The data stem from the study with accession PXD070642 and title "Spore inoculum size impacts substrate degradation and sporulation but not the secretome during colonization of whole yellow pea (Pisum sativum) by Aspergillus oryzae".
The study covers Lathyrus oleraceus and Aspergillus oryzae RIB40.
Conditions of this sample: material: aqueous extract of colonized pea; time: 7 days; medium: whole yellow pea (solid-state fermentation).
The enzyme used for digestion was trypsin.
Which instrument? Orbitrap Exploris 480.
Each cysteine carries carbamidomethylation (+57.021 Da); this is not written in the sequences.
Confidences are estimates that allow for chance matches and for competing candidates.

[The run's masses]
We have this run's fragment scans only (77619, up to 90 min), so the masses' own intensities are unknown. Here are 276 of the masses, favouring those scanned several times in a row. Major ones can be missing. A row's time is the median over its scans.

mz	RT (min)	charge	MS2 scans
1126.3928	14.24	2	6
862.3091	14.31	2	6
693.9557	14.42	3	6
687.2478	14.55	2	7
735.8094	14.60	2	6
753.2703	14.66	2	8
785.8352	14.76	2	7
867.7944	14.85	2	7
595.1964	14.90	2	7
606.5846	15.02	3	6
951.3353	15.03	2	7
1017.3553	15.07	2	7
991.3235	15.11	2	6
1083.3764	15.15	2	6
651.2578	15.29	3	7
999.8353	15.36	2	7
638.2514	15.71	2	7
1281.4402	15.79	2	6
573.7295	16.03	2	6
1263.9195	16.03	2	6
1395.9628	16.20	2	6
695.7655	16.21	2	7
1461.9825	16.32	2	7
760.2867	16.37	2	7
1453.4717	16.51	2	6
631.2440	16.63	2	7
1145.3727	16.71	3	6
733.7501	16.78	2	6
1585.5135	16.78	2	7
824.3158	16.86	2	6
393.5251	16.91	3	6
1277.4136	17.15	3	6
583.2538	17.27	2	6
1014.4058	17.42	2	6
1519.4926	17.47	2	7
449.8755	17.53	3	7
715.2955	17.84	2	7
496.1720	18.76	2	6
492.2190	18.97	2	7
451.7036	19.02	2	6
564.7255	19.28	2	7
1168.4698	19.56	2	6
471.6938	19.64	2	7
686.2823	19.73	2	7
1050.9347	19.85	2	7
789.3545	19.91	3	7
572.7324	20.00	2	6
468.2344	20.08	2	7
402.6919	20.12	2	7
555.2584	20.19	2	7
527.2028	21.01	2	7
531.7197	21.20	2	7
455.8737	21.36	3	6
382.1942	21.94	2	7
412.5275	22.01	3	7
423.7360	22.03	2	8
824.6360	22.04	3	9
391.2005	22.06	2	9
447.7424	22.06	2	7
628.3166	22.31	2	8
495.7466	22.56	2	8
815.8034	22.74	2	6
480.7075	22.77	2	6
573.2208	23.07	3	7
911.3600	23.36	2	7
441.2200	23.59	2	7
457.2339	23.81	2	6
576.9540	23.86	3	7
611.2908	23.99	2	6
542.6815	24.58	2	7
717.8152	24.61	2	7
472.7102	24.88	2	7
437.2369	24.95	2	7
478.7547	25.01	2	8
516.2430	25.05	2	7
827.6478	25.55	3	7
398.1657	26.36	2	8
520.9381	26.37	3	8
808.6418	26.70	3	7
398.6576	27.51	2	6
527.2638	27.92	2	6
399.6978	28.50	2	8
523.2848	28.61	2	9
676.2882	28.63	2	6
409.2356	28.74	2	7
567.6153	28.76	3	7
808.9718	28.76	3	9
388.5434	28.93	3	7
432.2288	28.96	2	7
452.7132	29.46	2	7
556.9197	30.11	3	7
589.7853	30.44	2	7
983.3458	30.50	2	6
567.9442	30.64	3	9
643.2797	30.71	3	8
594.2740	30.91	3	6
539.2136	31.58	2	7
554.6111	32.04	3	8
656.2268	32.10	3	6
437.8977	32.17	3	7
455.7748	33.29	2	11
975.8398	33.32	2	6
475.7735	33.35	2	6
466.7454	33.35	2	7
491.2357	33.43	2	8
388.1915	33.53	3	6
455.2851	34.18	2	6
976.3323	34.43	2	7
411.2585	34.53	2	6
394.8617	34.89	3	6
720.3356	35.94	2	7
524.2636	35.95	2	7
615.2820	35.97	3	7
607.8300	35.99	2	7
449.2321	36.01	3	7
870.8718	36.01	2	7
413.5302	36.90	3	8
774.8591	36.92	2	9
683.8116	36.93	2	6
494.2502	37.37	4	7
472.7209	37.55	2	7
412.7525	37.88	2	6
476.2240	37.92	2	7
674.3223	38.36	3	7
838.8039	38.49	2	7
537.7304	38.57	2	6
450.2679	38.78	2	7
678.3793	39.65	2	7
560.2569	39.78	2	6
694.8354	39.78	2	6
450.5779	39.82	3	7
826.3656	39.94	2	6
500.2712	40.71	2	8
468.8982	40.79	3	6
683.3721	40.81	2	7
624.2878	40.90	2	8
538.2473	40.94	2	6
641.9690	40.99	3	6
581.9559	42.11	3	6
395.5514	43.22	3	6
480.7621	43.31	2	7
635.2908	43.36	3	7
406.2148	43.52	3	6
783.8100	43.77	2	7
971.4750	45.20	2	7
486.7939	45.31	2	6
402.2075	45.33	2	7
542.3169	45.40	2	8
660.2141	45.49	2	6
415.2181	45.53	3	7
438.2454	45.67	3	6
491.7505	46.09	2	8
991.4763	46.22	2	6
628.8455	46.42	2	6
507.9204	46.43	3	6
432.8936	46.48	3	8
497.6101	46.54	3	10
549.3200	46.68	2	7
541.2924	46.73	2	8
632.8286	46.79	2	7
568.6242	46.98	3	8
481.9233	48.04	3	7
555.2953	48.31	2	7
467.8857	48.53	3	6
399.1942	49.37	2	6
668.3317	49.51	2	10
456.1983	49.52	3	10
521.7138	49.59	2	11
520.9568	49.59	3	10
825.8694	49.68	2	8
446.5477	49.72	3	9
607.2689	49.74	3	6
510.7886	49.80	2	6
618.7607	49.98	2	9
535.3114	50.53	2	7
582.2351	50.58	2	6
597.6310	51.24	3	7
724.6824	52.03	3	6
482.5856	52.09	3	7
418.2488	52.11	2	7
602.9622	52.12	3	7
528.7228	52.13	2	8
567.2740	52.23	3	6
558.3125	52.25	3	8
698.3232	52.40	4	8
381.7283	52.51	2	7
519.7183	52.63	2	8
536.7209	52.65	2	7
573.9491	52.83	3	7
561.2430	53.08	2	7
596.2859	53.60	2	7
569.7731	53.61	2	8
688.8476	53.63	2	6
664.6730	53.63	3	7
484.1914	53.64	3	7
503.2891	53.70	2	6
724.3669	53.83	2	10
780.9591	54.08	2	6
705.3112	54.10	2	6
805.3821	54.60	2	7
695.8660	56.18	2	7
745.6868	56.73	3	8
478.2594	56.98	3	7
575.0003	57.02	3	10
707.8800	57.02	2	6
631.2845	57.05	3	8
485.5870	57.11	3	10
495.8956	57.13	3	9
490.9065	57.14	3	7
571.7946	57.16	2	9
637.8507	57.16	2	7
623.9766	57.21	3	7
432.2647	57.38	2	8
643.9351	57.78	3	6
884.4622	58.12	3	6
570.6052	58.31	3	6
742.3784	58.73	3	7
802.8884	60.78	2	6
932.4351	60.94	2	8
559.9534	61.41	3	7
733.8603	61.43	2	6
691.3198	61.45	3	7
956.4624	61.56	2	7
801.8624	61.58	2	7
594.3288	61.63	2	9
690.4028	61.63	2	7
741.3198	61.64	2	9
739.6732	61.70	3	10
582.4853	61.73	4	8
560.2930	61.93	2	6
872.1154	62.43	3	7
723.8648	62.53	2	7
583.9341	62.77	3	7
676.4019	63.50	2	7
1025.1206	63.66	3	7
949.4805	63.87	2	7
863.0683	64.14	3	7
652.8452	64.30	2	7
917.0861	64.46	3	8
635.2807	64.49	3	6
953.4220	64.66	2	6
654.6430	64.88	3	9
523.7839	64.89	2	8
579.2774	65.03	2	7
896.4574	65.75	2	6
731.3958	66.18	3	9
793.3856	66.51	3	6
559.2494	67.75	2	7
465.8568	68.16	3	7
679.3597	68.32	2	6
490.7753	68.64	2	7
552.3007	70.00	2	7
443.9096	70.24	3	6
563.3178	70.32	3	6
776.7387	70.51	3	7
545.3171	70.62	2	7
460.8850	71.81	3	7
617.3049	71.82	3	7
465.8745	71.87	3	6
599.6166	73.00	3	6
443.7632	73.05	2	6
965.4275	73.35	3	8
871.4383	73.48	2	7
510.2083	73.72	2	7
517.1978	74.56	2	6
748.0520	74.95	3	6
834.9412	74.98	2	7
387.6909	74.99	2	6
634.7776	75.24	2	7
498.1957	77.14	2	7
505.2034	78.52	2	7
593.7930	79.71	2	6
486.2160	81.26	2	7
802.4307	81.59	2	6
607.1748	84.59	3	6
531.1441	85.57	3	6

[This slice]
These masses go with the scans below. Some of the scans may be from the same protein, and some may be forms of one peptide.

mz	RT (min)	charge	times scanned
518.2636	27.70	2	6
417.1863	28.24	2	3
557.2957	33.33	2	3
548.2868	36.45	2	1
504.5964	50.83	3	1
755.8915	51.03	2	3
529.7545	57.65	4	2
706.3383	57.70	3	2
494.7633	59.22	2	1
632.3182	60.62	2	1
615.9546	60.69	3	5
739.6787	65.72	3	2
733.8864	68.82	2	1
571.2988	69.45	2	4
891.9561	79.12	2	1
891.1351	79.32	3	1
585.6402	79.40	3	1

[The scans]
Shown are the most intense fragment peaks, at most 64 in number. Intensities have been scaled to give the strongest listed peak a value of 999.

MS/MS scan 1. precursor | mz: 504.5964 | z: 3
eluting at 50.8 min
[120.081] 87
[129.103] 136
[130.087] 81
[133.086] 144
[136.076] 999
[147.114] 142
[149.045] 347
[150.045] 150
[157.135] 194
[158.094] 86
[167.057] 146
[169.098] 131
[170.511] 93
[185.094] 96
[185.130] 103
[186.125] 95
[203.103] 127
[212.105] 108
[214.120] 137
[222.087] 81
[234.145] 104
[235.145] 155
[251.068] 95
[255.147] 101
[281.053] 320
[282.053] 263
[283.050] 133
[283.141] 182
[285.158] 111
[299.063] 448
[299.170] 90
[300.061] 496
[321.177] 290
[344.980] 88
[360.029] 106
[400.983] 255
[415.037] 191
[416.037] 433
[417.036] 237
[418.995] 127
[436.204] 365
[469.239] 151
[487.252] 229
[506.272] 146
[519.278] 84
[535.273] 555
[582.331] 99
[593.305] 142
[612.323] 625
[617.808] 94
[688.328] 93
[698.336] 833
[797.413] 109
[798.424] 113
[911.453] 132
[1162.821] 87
Best candidate: TTVNALNVYVDSSK selected as M+1
P(correct): 99%
From: alkaline phosphatase (AO090012000725, Q2UC62)
Fragment matches: 129.103 -> y(1)-H2O; 130.087 -> y(1)-NH3; 136.076 -> imm(Y); 147.114 -> y(1); 185.094 -> b(2)-H2O; 203.103 -> b(2); 234.145 -> y(2); 285.158 -> internal VNA; 299.170 -> internal NAL; 321.177 -> y(3); 436.204 -> y(4); 469.239 -> b(5)-H2O; 487.252 -> b(5); 535.273 -> y(5); 582.331 -> b(6)-H2O; 698.336 -> y(6); 797.413 -> y(7); 911.453 -> y(8)

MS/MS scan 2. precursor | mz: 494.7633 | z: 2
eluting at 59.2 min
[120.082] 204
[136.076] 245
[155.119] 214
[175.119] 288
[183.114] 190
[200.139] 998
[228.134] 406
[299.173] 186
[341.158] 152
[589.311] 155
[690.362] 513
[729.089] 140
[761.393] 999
Best candidate: NLATWLDR
P(correct): 99%
From: alkaline phosphatase (AO090012000725, Q2UC62)
Fragment matches: 175.119 -> y(1); 200.139 -> a(2); 228.134 -> b(2); 299.173 -> b(3); 589.311 -> y(4); 690.362 -> y(5); 761.393 -> y(6)

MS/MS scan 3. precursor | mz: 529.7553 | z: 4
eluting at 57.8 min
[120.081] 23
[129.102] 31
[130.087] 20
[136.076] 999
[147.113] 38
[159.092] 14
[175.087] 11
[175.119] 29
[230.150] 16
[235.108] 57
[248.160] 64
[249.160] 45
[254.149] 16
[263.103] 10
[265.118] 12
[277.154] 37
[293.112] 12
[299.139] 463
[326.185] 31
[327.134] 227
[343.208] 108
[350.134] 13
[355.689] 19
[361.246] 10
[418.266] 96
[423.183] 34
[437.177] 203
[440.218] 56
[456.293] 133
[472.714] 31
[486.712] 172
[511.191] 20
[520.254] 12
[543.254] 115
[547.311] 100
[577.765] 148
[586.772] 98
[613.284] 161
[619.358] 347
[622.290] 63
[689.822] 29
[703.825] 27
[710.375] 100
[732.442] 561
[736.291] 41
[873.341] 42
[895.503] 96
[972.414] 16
Best candidate: DRGEYDHVISAYYEGLTK
P(correct): 99%
From: alkaline phosphatase (AO090012000725, Q2UC62)
Fragment matches: 129.102 -> y(1)-H2O; 130.087 -> y(1)-NH3; 136.076 -> imm(Y); 147.113 -> y(1); 230.150 -> y(2)-H2O; 235.108 -> internal AY; 248.160 -> y(2); 265.118 -> internal EY-CO; 293.112 -> internal EY; 350.134 -> internal GEY; 355.689 -> y(6) 2+; 361.246 -> y(3); 418.266 -> y(4); 437.177 -> b(7) 2+; 486.712 -> b(8) 2+; 543.254 -> b(9) 2+; 547.311 -> y(5); 577.765 -> b(10)-H2O 2+; 586.772 -> b(10) 2+; 613.284 -> b(11)-H2O 2+; 622.290 -> b(11) 2+; 703.825 -> b(12) 2+; 710.375 -> y(6); 736.291 -> b(6); 873.341 -> b(7); 972.414 -> b(8)
Probable second peptide in the scan: YYLYLPAR, charge 2, m/z 529.79; its peaks: 175.119 -> y(1); 327.134 -> b(2); 343.208 -> y(3); 440.218 -> b(3); 456.293 -> y(4); 619.358 -> y(5); 732.442 -> y(6); 895.503 -> y(7)

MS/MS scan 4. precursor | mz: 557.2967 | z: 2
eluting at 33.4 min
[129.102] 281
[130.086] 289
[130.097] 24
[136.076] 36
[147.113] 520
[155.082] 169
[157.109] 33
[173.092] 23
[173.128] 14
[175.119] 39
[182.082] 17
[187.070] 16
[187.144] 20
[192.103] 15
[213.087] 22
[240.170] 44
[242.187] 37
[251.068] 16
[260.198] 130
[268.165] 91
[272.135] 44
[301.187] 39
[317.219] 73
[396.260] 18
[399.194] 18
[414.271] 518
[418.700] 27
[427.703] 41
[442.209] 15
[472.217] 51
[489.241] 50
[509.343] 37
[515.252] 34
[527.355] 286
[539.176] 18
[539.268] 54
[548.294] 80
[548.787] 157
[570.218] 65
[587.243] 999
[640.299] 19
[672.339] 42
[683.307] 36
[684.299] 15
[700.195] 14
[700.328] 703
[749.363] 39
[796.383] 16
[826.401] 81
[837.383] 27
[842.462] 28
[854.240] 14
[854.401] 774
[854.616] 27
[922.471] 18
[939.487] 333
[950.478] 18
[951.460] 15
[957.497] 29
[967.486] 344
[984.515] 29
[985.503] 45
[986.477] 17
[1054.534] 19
Best candidate: RDAEDLPGLK
P(correct): 99%
From: alkaline phosphatase (AO090012000725, Q2UC62)
Fragment matches: 129.102 -> y(1)-H2O; 130.086 -> y(1)-NH3; 147.113 -> y(1); 155.082 -> internal PG; 187.070 -> internal DA; 242.187 -> y(2)-H2O; 260.198 -> y(2); 268.165 -> internal LPG; 272.135 -> b(2); 317.219 -> y(3); 396.260 -> y(4)-H2O; 399.194 -> b(7) 2+; 414.271 -> y(4); 418.700 -> b(8)-H2O 2+; 427.703 -> b(8) 2+; 472.217 -> b(4); 527.355 -> y(5); 548.294 -> prec-H2O 2+; 548.787 -> prec-NH3 2+; 570.218 -> b(5)-NH3; 587.243 -> b(5); 683.307 -> b(6)-NH3; 700.328 -> b(6); 826.401 -> a(8); 842.462 -> y(8); 854.401 -> b(8); 939.487 -> y(9)-H2O; 957.497 -> y(9); 967.486 -> b(9)

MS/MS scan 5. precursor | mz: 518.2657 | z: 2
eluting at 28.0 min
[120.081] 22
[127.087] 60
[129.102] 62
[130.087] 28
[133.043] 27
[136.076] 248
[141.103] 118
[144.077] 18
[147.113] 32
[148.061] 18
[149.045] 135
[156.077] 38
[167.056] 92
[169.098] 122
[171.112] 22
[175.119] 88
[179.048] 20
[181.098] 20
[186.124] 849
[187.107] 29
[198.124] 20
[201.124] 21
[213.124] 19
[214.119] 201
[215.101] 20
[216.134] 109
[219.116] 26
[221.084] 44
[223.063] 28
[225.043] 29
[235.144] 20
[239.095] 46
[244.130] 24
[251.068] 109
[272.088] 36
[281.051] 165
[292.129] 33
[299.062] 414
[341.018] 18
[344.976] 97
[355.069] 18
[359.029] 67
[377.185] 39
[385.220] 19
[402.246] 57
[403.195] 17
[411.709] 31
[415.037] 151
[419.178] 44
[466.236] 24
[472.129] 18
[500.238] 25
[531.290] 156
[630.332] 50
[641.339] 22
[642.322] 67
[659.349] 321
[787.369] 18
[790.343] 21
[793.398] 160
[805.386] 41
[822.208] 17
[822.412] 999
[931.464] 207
Best candidate: NVYQENLR
P(correct): 99%
From: alkaline phosphatase (AO090012000725, Q2UC62)
Fragment matches: 136.076 -> imm(Y); 175.119 -> y(1); 186.124 -> a(2); 214.119 -> b(2); 292.129 -> internal YQ; 377.185 -> b(3); 385.220 -> y(3)-NH3; 402.246 -> y(3); 403.195 -> y(6)-NH3 2+; 411.709 -> y(6) 2+; 531.290 -> y(4); 641.339 -> y(5)-H2O; 642.322 -> y(5)-NH3; 659.349 -> y(5); 805.386 -> y(6)-NH3; 822.412 -> y(6)

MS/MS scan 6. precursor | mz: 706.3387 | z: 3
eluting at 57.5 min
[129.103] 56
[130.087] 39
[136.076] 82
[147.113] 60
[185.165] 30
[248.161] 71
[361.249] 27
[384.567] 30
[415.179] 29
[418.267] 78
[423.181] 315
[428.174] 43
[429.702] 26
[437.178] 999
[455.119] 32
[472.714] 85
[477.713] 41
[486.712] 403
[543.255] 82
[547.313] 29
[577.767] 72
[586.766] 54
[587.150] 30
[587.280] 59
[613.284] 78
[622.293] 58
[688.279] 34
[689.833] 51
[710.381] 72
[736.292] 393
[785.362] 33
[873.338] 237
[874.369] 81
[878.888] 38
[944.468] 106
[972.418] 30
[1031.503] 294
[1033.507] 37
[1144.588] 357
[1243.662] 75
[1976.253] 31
Best candidate: DRGEYDHVISAYYEGLTK selected as M+1
P(correct): 99%
From: alkaline phosphatase (AO090012000725, Q2UC62)
Fragment matches: 129.103 -> y(1)-H2O; 130.087 -> y(1)-NH3; 136.076 -> imm(Y); 147.113 -> y(1); 248.161 -> y(2); 361.249 -> y(3); 418.267 -> y(4); 428.174 -> b(7)-H2O 2+; 437.178 -> b(7) 2+; 477.713 -> b(8)-H2O 2+; 486.712 -> b(8) 2+; 543.255 -> b(9) 2+; 547.313 -> y(5); 577.767 -> b(10)-H2O 2+; 586.766 -> b(10) 2+; 613.284 -> b(11)-H2O 2+; 622.293 -> b(11) 2+; 710.381 -> y(6); 736.292 -> b(6); 785.362 -> b(13) 2+; 873.338 -> b(7); 944.468 -> y(8); 972.418 -> b(8); 1031.503 -> y(9); 1144.588 -> y(10); 1243.662 -> y(11)

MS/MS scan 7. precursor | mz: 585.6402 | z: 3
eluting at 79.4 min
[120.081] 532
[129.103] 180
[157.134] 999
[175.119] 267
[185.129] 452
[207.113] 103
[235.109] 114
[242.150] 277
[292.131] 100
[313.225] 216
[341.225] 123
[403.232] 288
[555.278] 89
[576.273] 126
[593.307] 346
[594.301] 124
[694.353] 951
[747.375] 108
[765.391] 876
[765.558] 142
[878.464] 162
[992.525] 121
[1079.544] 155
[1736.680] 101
Best candidate: ALGVFSTSNLATW[Trp->Kynurenin]LDR
P(correct): 90%
From: alkaline phosphatase (AO090012000725, Q2UC62)
Fragment matches: 120.081 -> imm(F); 157.134 -> a(2); 175.119 -> y(1); 185.129 -> b(2); 207.113 -> internal FS-CO; 235.109 -> internal FS; 242.150 -> b(3); 292.131 -> internal TW[Trp->Kynurenin]; 313.225 -> a(4); 341.225 -> b(4); 403.232 -> y(3); 576.273 -> y(4)-NH3; 593.307 -> y(4); 694.353 -> y(5); 747.375 -> y(6)-H2O; 765.391 -> y(6); 992.525 -> y(8); 1079.544 -> y(9)

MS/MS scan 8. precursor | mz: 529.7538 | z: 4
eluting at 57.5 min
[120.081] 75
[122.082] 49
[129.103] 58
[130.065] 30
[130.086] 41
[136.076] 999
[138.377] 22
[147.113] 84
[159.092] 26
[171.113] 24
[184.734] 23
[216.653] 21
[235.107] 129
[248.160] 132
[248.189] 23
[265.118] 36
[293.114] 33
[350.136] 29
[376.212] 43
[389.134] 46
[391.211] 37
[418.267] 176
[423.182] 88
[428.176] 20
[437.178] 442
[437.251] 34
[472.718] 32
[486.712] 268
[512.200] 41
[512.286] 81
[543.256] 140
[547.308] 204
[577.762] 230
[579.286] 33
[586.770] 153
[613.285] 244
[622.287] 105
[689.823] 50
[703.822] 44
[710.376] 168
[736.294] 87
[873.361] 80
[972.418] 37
The same precursor as scan 3 and at about the same time. Recurring here: scan 3's b(10) 2+, b(11) 2+, b(12) 2+, y(1), y(2), y(4), y(5) and y(6).
Best candidate: DRGEYDHVISAYYEGLTK
P(correct): 99%
From: alkaline phosphatase (AO090012000725, Q2UC62)
Fragment matches: 129.103 -> y(1)-H2O; 130.086 -> y(1)-NH3; 136.076 -> imm(Y); 147.113 -> y(1); 171.113 -> internal GL; 235.107 -> internal AY; 248.160 -> y(2); 265.118 -> internal EY-CO; 293.114 -> internal EY; 350.136 -> internal GEY; 418.267 -> y(4); 428.176 -> b(7)-H2O 2+; 437.178 -> b(7) 2+; 437.251 -> internal HVIS; 486.712 -> b(8) 2+; 543.256 -> b(9) 2+; 547.308 -> y(5); 577.762 -> b(10)-H2O 2+; 586.770 -> b(10) 2+; 613.285 -> b(11)-H2O 2+; 622.287 -> b(11) 2+; 703.822 -> b(12) 2+; 710.376 -> y(6); 736.294 -> b(6); 972.418 -> b(8)

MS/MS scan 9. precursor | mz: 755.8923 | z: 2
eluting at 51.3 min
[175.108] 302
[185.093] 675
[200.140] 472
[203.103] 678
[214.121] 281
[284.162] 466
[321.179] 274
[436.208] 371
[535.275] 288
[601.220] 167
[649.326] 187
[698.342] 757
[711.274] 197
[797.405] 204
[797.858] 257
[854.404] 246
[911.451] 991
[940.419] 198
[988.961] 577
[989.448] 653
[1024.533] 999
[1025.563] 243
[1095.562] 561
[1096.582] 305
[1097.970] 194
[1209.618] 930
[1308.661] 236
Best candidate: TTVNALNVYVDSSK
P(correct): 99%
From: alkaline phosphatase (AO090012000725, Q2UC62)
Fragment matches: 175.108 -> a(2); 185.093 -> b(2)-H2O; 203.103 -> b(2); 214.121 -> internal VN; 284.162 -> b(3)-H2O; 321.179 -> y(3); 436.208 -> y(4); 535.275 -> y(5); 698.342 -> y(6); 797.405 -> y(7); 911.451 -> y(8); 1024.533 -> y(9); 1095.562 -> y(10); 1209.618 -> y(11)

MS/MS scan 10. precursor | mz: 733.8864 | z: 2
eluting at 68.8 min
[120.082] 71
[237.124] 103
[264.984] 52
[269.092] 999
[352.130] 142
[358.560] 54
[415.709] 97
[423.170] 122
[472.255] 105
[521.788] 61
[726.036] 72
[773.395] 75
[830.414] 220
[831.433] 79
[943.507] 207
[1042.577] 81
Best candidate: RYPDAGIGIVSTAF
P(correct): 90%
From: alkaline phosphatase (AO090012000725, Q2UC62)
Fragment matches: 120.082 -> imm(F); 237.124 -> y(2); 415.709 -> b(8) 2+; 472.255 -> b(9) 2+; 521.788 -> b(10) 2+; 773.395 -> b(7); 830.414 -> b(8); 943.507 -> b(9); 1042.577 -> b(10)

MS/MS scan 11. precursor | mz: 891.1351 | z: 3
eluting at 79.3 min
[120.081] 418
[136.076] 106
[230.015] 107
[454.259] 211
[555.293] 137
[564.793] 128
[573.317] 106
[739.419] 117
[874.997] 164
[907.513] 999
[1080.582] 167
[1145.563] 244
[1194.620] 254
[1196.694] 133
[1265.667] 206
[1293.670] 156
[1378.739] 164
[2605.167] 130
Best candidate: YPDAGIGIVSTAFLADATPAALAAHTR selected as M+1
P(correct): 90%
From: alkaline phosphatase (AO090012000725, Q2UC62)
Fragment matches: 120.081 -> imm(F); 136.076 -> imm(Y); 454.259 -> y(9) 2+; 555.293 -> y(5); 739.419 -> y(7); 907.513 -> y(9); 1145.563 -> b(12); 1194.620 -> y(12); 1265.667 -> y(13); 1378.739 -> y(14)

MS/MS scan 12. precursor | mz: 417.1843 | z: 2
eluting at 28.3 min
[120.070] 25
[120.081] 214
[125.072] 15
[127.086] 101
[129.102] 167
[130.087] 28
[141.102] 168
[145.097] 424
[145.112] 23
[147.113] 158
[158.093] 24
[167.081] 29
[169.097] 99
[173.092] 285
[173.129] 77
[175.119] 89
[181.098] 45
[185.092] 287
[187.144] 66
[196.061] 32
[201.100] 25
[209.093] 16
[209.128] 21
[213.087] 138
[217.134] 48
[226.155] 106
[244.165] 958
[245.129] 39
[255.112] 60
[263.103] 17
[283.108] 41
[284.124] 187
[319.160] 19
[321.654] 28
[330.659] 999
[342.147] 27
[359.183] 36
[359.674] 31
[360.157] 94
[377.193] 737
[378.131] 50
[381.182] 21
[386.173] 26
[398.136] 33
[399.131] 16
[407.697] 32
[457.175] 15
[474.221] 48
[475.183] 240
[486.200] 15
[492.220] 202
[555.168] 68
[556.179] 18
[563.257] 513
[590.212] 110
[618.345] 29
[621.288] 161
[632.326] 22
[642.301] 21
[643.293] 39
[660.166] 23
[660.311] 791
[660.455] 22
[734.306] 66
Best candidate: DPFDDPK
P(correct): 90%
From: alkaline phosphatase (AO090012000725, Q2UC62)
Fragment matches: 120.081 -> imm(F); 129.102 -> y(1)-H2O; 130.087 -> y(1)-NH3; 147.113 -> y(1); 185.092 -> a(2); 213.087 -> b(2); 226.155 -> y(2)-H2O; 244.165 -> y(2); 342.147 -> b(3)-H2O; 359.674 -> y(6) 2+; 360.157 -> b(3); 378.131 -> internal FDD; 457.175 -> b(4)-H2O; 474.221 -> y(4); 475.183 -> b(4); 590.212 -> b(5); 621.288 -> y(5)

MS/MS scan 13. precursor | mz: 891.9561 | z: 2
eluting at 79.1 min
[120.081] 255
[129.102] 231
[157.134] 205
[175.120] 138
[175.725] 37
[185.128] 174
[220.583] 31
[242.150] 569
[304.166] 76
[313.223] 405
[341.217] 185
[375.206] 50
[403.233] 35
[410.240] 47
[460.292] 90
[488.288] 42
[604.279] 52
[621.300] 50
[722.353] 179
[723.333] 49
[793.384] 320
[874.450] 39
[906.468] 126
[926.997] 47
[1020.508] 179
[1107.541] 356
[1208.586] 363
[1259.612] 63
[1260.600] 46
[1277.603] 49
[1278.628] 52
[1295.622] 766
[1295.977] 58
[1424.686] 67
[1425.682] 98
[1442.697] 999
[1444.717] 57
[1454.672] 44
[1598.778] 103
Relative to scan 7, this peptide measures about 28.00 Da heavier. The peaks in common include that scan's b(2), b(3), b(4), y(1) and y(3). Shifted by that mass: that scan's y(4) to 621.300, y(5) to 722.353, y(6) to 793.384, y(8) to 1020.508, y(9) to 1107.541.
Best candidate: ALGVFSTSNLATW[Dioxidation]LDR
P(correct): 85%
Runners-up: anything else (prob. 15%)
From: alkaline phosphatase (AO090012000725, Q2UC62)
Fragment matches: 120.081 -> imm(F); 157.134 -> a(2); 175.120 -> y(1); 185.128 -> b(2); 242.150 -> b(3); 304.166 -> internal GVF; 313.223 -> a(4); 341.217 -> b(4); 403.233 -> y(3); 460.292 -> a(5); 488.288 -> b(5); 604.279 -> y(4)-NH3; 621.300 -> y(4); 722.353 -> y(5); 793.384 -> y(6); 906.468 -> y(7); 1020.508 -> y(8); 1107.541 -> y(9); 1208.586 -> y(10); 1277.603 -> y(11)-H2O; 1295.622 -> y(11); 1424.686 -> y(12)-H2O; 1425.682 -> y(12)-NH3; 1442.697 -> y(12); 1598.778 -> y(14)

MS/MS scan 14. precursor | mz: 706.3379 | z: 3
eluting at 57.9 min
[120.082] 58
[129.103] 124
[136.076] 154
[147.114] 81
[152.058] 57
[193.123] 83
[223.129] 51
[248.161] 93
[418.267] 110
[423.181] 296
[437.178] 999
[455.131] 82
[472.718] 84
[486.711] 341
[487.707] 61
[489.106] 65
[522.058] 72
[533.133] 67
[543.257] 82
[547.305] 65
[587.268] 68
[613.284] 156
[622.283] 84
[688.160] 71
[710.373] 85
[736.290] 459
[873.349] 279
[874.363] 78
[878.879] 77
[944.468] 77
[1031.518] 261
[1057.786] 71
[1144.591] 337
Best candidate: DRGEYDHVISAYYEGLTK selected as M+1
P(correct): 99%
From: alkaline phosphatase (AO090012000725, Q2UC62)
Fragment matches: 129.103 -> y(1)-H2O; 136.076 -> imm(Y); 147.114 -> y(1); 248.161 -> y(2); 418.267 -> y(4); 437.178 -> b(7) 2+; 486.711 -> b(8) 2+; 543.257 -> b(9) 2+; 547.305 -> y(5); 613.284 -> b(11)-H2O 2+; 622.283 -> b(11) 2+; 710.373 -> y(6); 736.290 -> b(6); 873.349 -> b(7); 944.468 -> y(8); 1031.518 -> y(9); 1144.591 -> y(10)

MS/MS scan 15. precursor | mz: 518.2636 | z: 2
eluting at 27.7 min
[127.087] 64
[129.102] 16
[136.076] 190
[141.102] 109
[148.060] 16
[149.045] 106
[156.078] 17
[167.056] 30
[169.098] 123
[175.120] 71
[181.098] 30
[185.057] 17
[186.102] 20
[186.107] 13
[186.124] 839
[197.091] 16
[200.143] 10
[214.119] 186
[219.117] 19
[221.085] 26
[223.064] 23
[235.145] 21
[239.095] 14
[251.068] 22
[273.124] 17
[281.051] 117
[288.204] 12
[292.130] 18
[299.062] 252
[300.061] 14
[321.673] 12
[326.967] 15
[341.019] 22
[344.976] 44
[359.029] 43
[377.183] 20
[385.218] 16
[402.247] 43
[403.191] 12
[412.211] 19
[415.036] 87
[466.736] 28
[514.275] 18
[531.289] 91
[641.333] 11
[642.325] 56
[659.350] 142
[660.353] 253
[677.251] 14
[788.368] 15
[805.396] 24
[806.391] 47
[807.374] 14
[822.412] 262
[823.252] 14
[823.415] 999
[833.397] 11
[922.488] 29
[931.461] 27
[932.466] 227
Same precursor as scan 5 and at about the same time. Recurring here: scan 5's b(2), b(3), y(1), y(3), y(4), y(5) and y(6).
Best candidate: NVYQENLR
P(correct): 99%
From: alkaline phosphatase (AO090012000725, Q2UC62)
Fragment matches: 136.076 -> imm(Y); 175.120 -> y(1); 186.124 -> a(2); 197.091 -> b(2)-NH3; 214.119 -> b(2); 288.204 -> y(2); 377.183 -> b(3); 385.218 -> y(3)-NH3; 402.247 -> y(3); 531.289 -> y(4); 641.333 -> y(5)-H2O; 642.325 -> y(5)-NH3; 659.350 -> y(5); 822.412 -> y(6)

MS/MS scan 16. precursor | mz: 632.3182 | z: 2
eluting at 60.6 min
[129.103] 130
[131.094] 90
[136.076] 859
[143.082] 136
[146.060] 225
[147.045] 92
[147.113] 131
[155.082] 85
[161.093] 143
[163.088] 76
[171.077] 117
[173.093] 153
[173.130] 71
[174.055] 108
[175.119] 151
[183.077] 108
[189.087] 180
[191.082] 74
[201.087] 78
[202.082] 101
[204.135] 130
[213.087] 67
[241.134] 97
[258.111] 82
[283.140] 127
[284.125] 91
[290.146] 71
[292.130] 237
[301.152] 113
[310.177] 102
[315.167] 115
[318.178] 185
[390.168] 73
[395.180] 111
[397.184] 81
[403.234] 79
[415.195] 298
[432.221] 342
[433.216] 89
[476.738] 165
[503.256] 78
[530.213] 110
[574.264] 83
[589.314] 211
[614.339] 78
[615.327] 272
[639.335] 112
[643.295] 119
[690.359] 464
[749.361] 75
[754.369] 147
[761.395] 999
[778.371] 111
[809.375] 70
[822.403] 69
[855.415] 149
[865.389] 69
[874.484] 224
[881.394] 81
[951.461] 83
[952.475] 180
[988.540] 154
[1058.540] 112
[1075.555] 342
Against scan 2, the neutral mass is about 275.11 Da heavier. Shared peaks include that scan's y(1), y(4), y(5) and y(6).
Best candidate: STSNLATWLDR
P(correct): 99%
From: alkaline phosphatase (AO090012000725, Q2UC62)
Fragment matches: 161.093 -> a(2); 171.077 -> b(2)-H2O; 175.119 -> y(1); 189.087 -> b(2); 258.111 -> b(3)-H2O; 290.146 -> y(2); 315.167 -> internal SNL; 390.168 -> b(4); 403.234 -> y(3); 589.314 -> y(4); 690.359 -> y(5); 761.395 -> y(6); 874.484 -> y(7); 1058.540 -> y(9)-NH3; 1075.555 -> y(9)

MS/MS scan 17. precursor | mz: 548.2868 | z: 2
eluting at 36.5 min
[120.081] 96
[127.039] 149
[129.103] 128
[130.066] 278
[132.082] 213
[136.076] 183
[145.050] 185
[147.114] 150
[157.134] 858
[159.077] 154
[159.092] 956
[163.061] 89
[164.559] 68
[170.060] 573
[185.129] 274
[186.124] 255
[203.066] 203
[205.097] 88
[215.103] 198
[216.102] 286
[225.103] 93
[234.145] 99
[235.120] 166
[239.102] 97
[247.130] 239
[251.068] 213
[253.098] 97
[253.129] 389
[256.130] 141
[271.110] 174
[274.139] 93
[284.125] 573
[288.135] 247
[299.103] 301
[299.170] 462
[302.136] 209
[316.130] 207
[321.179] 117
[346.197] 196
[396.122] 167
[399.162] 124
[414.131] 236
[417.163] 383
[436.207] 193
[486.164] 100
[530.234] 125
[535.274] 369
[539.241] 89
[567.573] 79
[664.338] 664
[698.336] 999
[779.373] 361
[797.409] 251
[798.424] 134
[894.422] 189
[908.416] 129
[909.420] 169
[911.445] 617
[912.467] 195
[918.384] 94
Against scan 9, the neutral mass is about 415.21 Da lighter. Shared peaks include scan 9's y(3), y(4), y(5), y(6), y(7) and y(8).
Best candidate: ALNVYVDSSK
P(correct): 99%
From: alkaline phosphatase (AO090012000725, Q2UC62)
Fragment matches: 129.103 -> y(1)-H2O; 136.076 -> imm(Y); 147.114 -> y(1); 157.134 -> a(2); 185.129 -> b(2); 234.145 -> y(2); 284.125 -> internal VDS-H2O; 299.170 -> b(3); 302.136 -> internal VDS; 321.179 -> y(3); 436.207 -> y(4); 535.274 -> y(5); 698.336 -> y(6); 797.409 -> y(7); 894.422 -> y(8)-NH3; 911.445 -> y(8)

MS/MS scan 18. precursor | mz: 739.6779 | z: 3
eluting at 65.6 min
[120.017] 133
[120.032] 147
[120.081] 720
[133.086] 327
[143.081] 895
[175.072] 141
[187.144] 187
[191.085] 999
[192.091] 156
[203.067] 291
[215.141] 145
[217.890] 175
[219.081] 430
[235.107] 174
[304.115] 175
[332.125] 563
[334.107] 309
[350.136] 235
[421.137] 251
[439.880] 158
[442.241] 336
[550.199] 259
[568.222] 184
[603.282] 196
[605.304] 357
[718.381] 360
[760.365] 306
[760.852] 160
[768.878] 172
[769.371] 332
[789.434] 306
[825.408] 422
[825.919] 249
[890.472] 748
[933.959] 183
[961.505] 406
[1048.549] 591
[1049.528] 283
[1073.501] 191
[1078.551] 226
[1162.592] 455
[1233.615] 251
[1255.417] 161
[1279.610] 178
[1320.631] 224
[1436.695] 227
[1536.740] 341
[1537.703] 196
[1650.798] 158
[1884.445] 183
Best candidate: SMDSFITDSANSATALYTGHK
P(correct): 99%
From: alkaline phosphatase (AO090012000725, Q2UC62)
Fragment matches: 120.081 -> imm(F); 175.072 -> internal DS-CO; 187.144 -> internal IT-CO; 191.085 -> a(2); 203.067 -> internal DS; 215.141 -> internal IT; 219.081 -> b(2); 235.107 -> internal SF; 304.115 -> internal TDS; 332.125 -> internal DSF-H2O; 334.107 -> b(3); 350.136 -> internal DSF; 421.137 -> b(4); 442.241 -> y(4); 550.199 -> b(5)-H2O; 605.304 -> y(5); 718.381 -> y(6); 760.365 -> y(15)-NH3 2+; 768.878 -> y(15) 2+; 789.434 -> y(7); 825.408 -> y(16) 2+; 890.472 -> y(8); 933.959 -> y(18)-NH3 2+; 961.505 -> y(9); 1048.549 -> y(10); 1162.592 -> y(11); 1233.615 -> y(12); 1320.631 -> y(13); 1536.740 -> y(15)

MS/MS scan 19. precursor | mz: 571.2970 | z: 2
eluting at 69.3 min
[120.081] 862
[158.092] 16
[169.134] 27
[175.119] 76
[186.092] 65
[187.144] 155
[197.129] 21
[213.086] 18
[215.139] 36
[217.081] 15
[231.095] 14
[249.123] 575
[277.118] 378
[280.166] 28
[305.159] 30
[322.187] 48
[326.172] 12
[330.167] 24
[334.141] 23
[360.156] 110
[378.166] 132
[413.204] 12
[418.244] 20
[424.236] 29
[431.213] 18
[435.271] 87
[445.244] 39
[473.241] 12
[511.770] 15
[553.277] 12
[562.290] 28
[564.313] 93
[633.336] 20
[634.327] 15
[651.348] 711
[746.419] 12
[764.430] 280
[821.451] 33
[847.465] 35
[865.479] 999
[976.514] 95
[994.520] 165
Best candidate: FETISEIFR
P(correct): 99%
From: alkaline phosphatase (AO090012000725, Q2UC62)
Fragment matches: 120.081 -> imm(F); 158.092 -> y(1)-NH3; 175.119 -> y(1); 187.144 -> internal TI-CO; 197.129 -> internal TI-H2O; 215.139 -> internal TI; 217.081 -> internal SE; 249.123 -> a(2); 277.118 -> b(2); 305.159 -> y(2)-NH3; 322.187 -> y(2); 330.167 -> internal ISE; 360.156 -> b(3)-H2O; 378.166 -> b(3); 418.244 -> y(3)-NH3; 424.236 -> y(7)-H2O 2+; 431.213 -> internal ETIS; 435.271 -> y(3); 473.241 -> b(4)-H2O; 562.290 -> prec-H2O 2+; 564.313 -> y(4); 633.336 -> y(5)-H2O; 651.348 -> y(5); 746.419 -> y(6)-H2O; 764.430 -> y(6); 847.465 -> y(7)-H2O; 865.479 -> y(7); 976.514 -> y(8)-H2O; 994.520 -> y(8)

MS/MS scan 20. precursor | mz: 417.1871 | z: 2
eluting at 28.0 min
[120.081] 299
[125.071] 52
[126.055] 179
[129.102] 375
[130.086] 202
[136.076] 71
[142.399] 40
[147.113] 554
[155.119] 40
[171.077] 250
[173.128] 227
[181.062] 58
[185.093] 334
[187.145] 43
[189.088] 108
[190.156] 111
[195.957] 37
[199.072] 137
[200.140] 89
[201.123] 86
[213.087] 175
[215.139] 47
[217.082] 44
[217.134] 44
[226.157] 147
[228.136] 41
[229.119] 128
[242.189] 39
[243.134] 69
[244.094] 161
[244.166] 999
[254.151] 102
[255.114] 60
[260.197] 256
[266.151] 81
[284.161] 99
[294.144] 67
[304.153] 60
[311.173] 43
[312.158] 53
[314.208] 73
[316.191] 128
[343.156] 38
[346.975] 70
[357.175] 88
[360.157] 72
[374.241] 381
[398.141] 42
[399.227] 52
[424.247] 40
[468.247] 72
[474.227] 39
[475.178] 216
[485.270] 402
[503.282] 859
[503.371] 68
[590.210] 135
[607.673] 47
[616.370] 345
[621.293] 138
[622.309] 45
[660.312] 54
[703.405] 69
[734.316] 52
Same precursor as scan 12 and at about the same time. The peaks in common include scan 12's b(2), b(3), b(4), b(5), y(1), y(2), y(4) and y(5).
Best candidate: DPFDDPK
P(correct): 95%
From: alkaline phosphatase (AO090012000725, Q2UC62)
Fragment matches: 120.081 -> imm(F); 129.102 -> y(1)-H2O; 130.086 -> y(1)-NH3; 147.113 -> y(1); 185.093 -> a(2); 213.087 -> b(2); 226.157 -> y(2)-H2O; 244.166 -> y(2); 360.157 -> b(3); 474.227 -> y(4); 475.178 -> b(4); 590.210 -> b(5); 621.293 -> y(5)

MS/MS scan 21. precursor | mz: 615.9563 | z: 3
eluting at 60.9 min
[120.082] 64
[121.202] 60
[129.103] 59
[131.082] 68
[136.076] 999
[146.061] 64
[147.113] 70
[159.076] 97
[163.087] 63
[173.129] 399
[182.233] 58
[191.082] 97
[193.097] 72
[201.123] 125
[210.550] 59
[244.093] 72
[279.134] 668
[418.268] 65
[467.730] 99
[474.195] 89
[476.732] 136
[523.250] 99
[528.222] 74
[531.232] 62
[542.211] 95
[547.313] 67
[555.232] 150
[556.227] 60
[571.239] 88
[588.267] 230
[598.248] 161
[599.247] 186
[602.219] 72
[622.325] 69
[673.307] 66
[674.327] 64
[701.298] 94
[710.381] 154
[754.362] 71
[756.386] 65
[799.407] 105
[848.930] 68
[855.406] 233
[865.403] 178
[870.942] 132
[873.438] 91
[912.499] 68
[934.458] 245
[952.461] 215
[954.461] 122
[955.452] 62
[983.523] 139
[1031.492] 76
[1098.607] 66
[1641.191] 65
Best candidate: GEYDHVISAYYEGLTK selected as M+1
P(correct): 90%
From: alkaline phosphatase (AO090012000725, Q2UC62)
Fragment matches: 129.103 -> y(1)-H2O; 136.076 -> imm(Y); 147.113 -> y(1); 159.076 -> a(2); 201.123 -> y(4)-NH3 2+; 418.268 -> y(4); 547.313 -> y(5); 602.219 -> b(5); 622.325 -> y(11) 2+; 701.298 -> b(6); 710.381 -> y(6); 873.438 -> y(7); 1031.492 -> y(9)

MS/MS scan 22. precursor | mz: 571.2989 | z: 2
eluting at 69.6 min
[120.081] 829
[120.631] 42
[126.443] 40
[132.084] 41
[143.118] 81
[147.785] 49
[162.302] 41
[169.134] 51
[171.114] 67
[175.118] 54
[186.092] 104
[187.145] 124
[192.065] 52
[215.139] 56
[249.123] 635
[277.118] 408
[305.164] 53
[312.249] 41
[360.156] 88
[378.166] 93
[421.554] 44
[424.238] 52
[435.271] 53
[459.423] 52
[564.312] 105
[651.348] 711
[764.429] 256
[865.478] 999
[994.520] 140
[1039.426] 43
The same precursor as scan 19 and at about the same time. The peaks in common include that scan's b(3), y(1), y(3), y(4), y(5), y(6), y(7) and y(8).
Best candidate: FETISEIFR
P(correct): 99%
From: alkaline phosphatase (AO090012000725, Q2UC62)
Fragment matches: 120.081 -> imm(F); 175.118 -> y(1); 187.145 -> internal TI-CO; 215.139 -> internal TI; 249.123 -> a(2); 277.118 -> b(2); 305.164 -> y(2)-NH3; 360.156 -> b(3)-H2O; 378.166 -> b(3); 424.238 -> y(7)-H2O 2+; 435.271 -> y(3); 564.312 -> y(4); 651.348 -> y(5); 764.429 -> y(6); 865.478 -> y(7); 994.520 -> y(8)

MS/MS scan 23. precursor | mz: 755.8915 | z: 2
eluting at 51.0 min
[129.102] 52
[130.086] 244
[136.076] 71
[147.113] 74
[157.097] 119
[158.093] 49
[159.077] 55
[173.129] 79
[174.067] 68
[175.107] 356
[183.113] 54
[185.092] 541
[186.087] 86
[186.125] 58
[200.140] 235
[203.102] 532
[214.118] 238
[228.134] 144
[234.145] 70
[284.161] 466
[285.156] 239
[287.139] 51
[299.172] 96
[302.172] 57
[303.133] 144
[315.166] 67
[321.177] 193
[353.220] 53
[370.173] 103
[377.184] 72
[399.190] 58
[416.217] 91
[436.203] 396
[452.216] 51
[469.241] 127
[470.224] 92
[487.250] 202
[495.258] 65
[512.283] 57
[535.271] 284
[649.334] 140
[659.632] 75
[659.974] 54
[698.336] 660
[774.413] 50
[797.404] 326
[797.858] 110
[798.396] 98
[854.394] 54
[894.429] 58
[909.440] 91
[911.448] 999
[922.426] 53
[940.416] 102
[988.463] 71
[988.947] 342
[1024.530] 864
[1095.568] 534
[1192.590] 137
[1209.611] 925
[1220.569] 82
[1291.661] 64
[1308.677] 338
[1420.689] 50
Same precursor as scan 9 and at about the same time. The peaks in common include scan 9's y(4), y(5), y(6), y(7), y(8), y(9), y(10) and y(11).
Best candidate: TTVNALNVYVDSSK
P(correct): 99%
From: alkaline phosphatase (AO090012000725, Q2UC62)
Fragment matches: 129.102 -> y(1)-H2O; 130.086 -> y(1)-NH3; 136.076 -> imm(Y); 147.113 -> y(1); 158.093 -> internal NA-CO; 175.107 -> a(2); 185.092 -> b(2)-H2O; 186.087 -> internal NA; 186.125 -> internal VN-CO; 200.140 -> internal LN-CO; 203.102 -> b(2); 214.118 -> internal VN; 228.134 -> internal LN; 234.145 -> y(2); 284.161 -> b(3)-H2O; 285.156 -> internal VNA; 299.172 -> internal NAL; 302.172 -> b(3); 315.166 -> internal TVN; 321.177 -> y(3); 377.184 -> internal NVY; 399.190 -> b(4)-NH3; 416.217 -> b(4); 436.203 -> y(4); 469.241 -> b(5)-H2O; 470.224 -> b(5)-NH3; 487.250 -> b(5); 535.271 -> y(5); 698.336 -> y(6); 797.404 -> y(7); 911.448 -> y(8); 1024.530 -> y(9); 1095.568 -> y(10); 1192.590 -> y(11)-NH3; 1209.611 -> y(11); 1291.661 -> y(12)-NH3; 1308.677 -> y(12)

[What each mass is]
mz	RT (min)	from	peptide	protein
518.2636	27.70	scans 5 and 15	NVYQENLR	alkaline phosphatase (Q2UC62)
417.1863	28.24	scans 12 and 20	DPFDDPK	alkaline phosphatase (Q2UC62)
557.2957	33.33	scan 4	RDAEDLPGLK	alkaline phosphatase (Q2UC62)
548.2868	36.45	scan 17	ALNVYVDSSK	alkaline phosphatase (Q2UC62)
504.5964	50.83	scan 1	TTVNALNVYVDSSK selected as M+1	alkaline phosphatase (Q2UC62)
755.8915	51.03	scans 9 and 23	TTVNALNVYVDSSK	alkaline phosphatase (Q2UC62)
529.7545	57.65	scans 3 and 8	DRGEYDHVISAYYEGLTK	alkaline phosphatase (Q2UC62)
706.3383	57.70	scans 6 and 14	DRGEYDHVISAYYEGLTK selected as M+1	alkaline phosphatase (Q2UC62)
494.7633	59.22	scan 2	NLATWLDR	alkaline phosphatase (Q2UC62)
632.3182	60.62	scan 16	STSNLATWLDR	alkaline phosphatase (Q2UC62)
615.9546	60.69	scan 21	GEYDHVISAYYEGLTK selected as M+1	alkaline phosphatase (Q2UC62)
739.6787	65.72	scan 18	SMDSFITDSANSATALYTGHK	alkaline phosphatase (Q2UC62)
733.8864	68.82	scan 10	RYPDAGIGIVSTAF	alkaline phosphatase (Q2UC62)
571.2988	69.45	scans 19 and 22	FETISEIFR	alkaline phosphatase (Q2UC62)
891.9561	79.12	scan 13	ALGVFSTSNLATW[Dioxidation]LDR	alkaline phosphatase (Q2UC62)
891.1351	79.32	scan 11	YPDAGIGIVSTAFLADATPAALAAHTR selected as M+1	alkaline phosphatase (Q2UC62)
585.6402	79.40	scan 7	ALGVFSTSNLATW[Trp->Kynurenin]LDR	alkaline phosphatase (Q2UC62)

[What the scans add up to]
- Scans 1, 2, 3, 4, 5, 6, 7, 8, 9, 10, 11, 12, 13, 14, 15, 16, 17, 18, 19, 20, 21, 22 and 23: 14 peptides of alkaline phosphatase (AO090012000725, Q2UC62). These scans cover residues 213-263, 265-310, 367-390 and 401-410 of its 652 residues.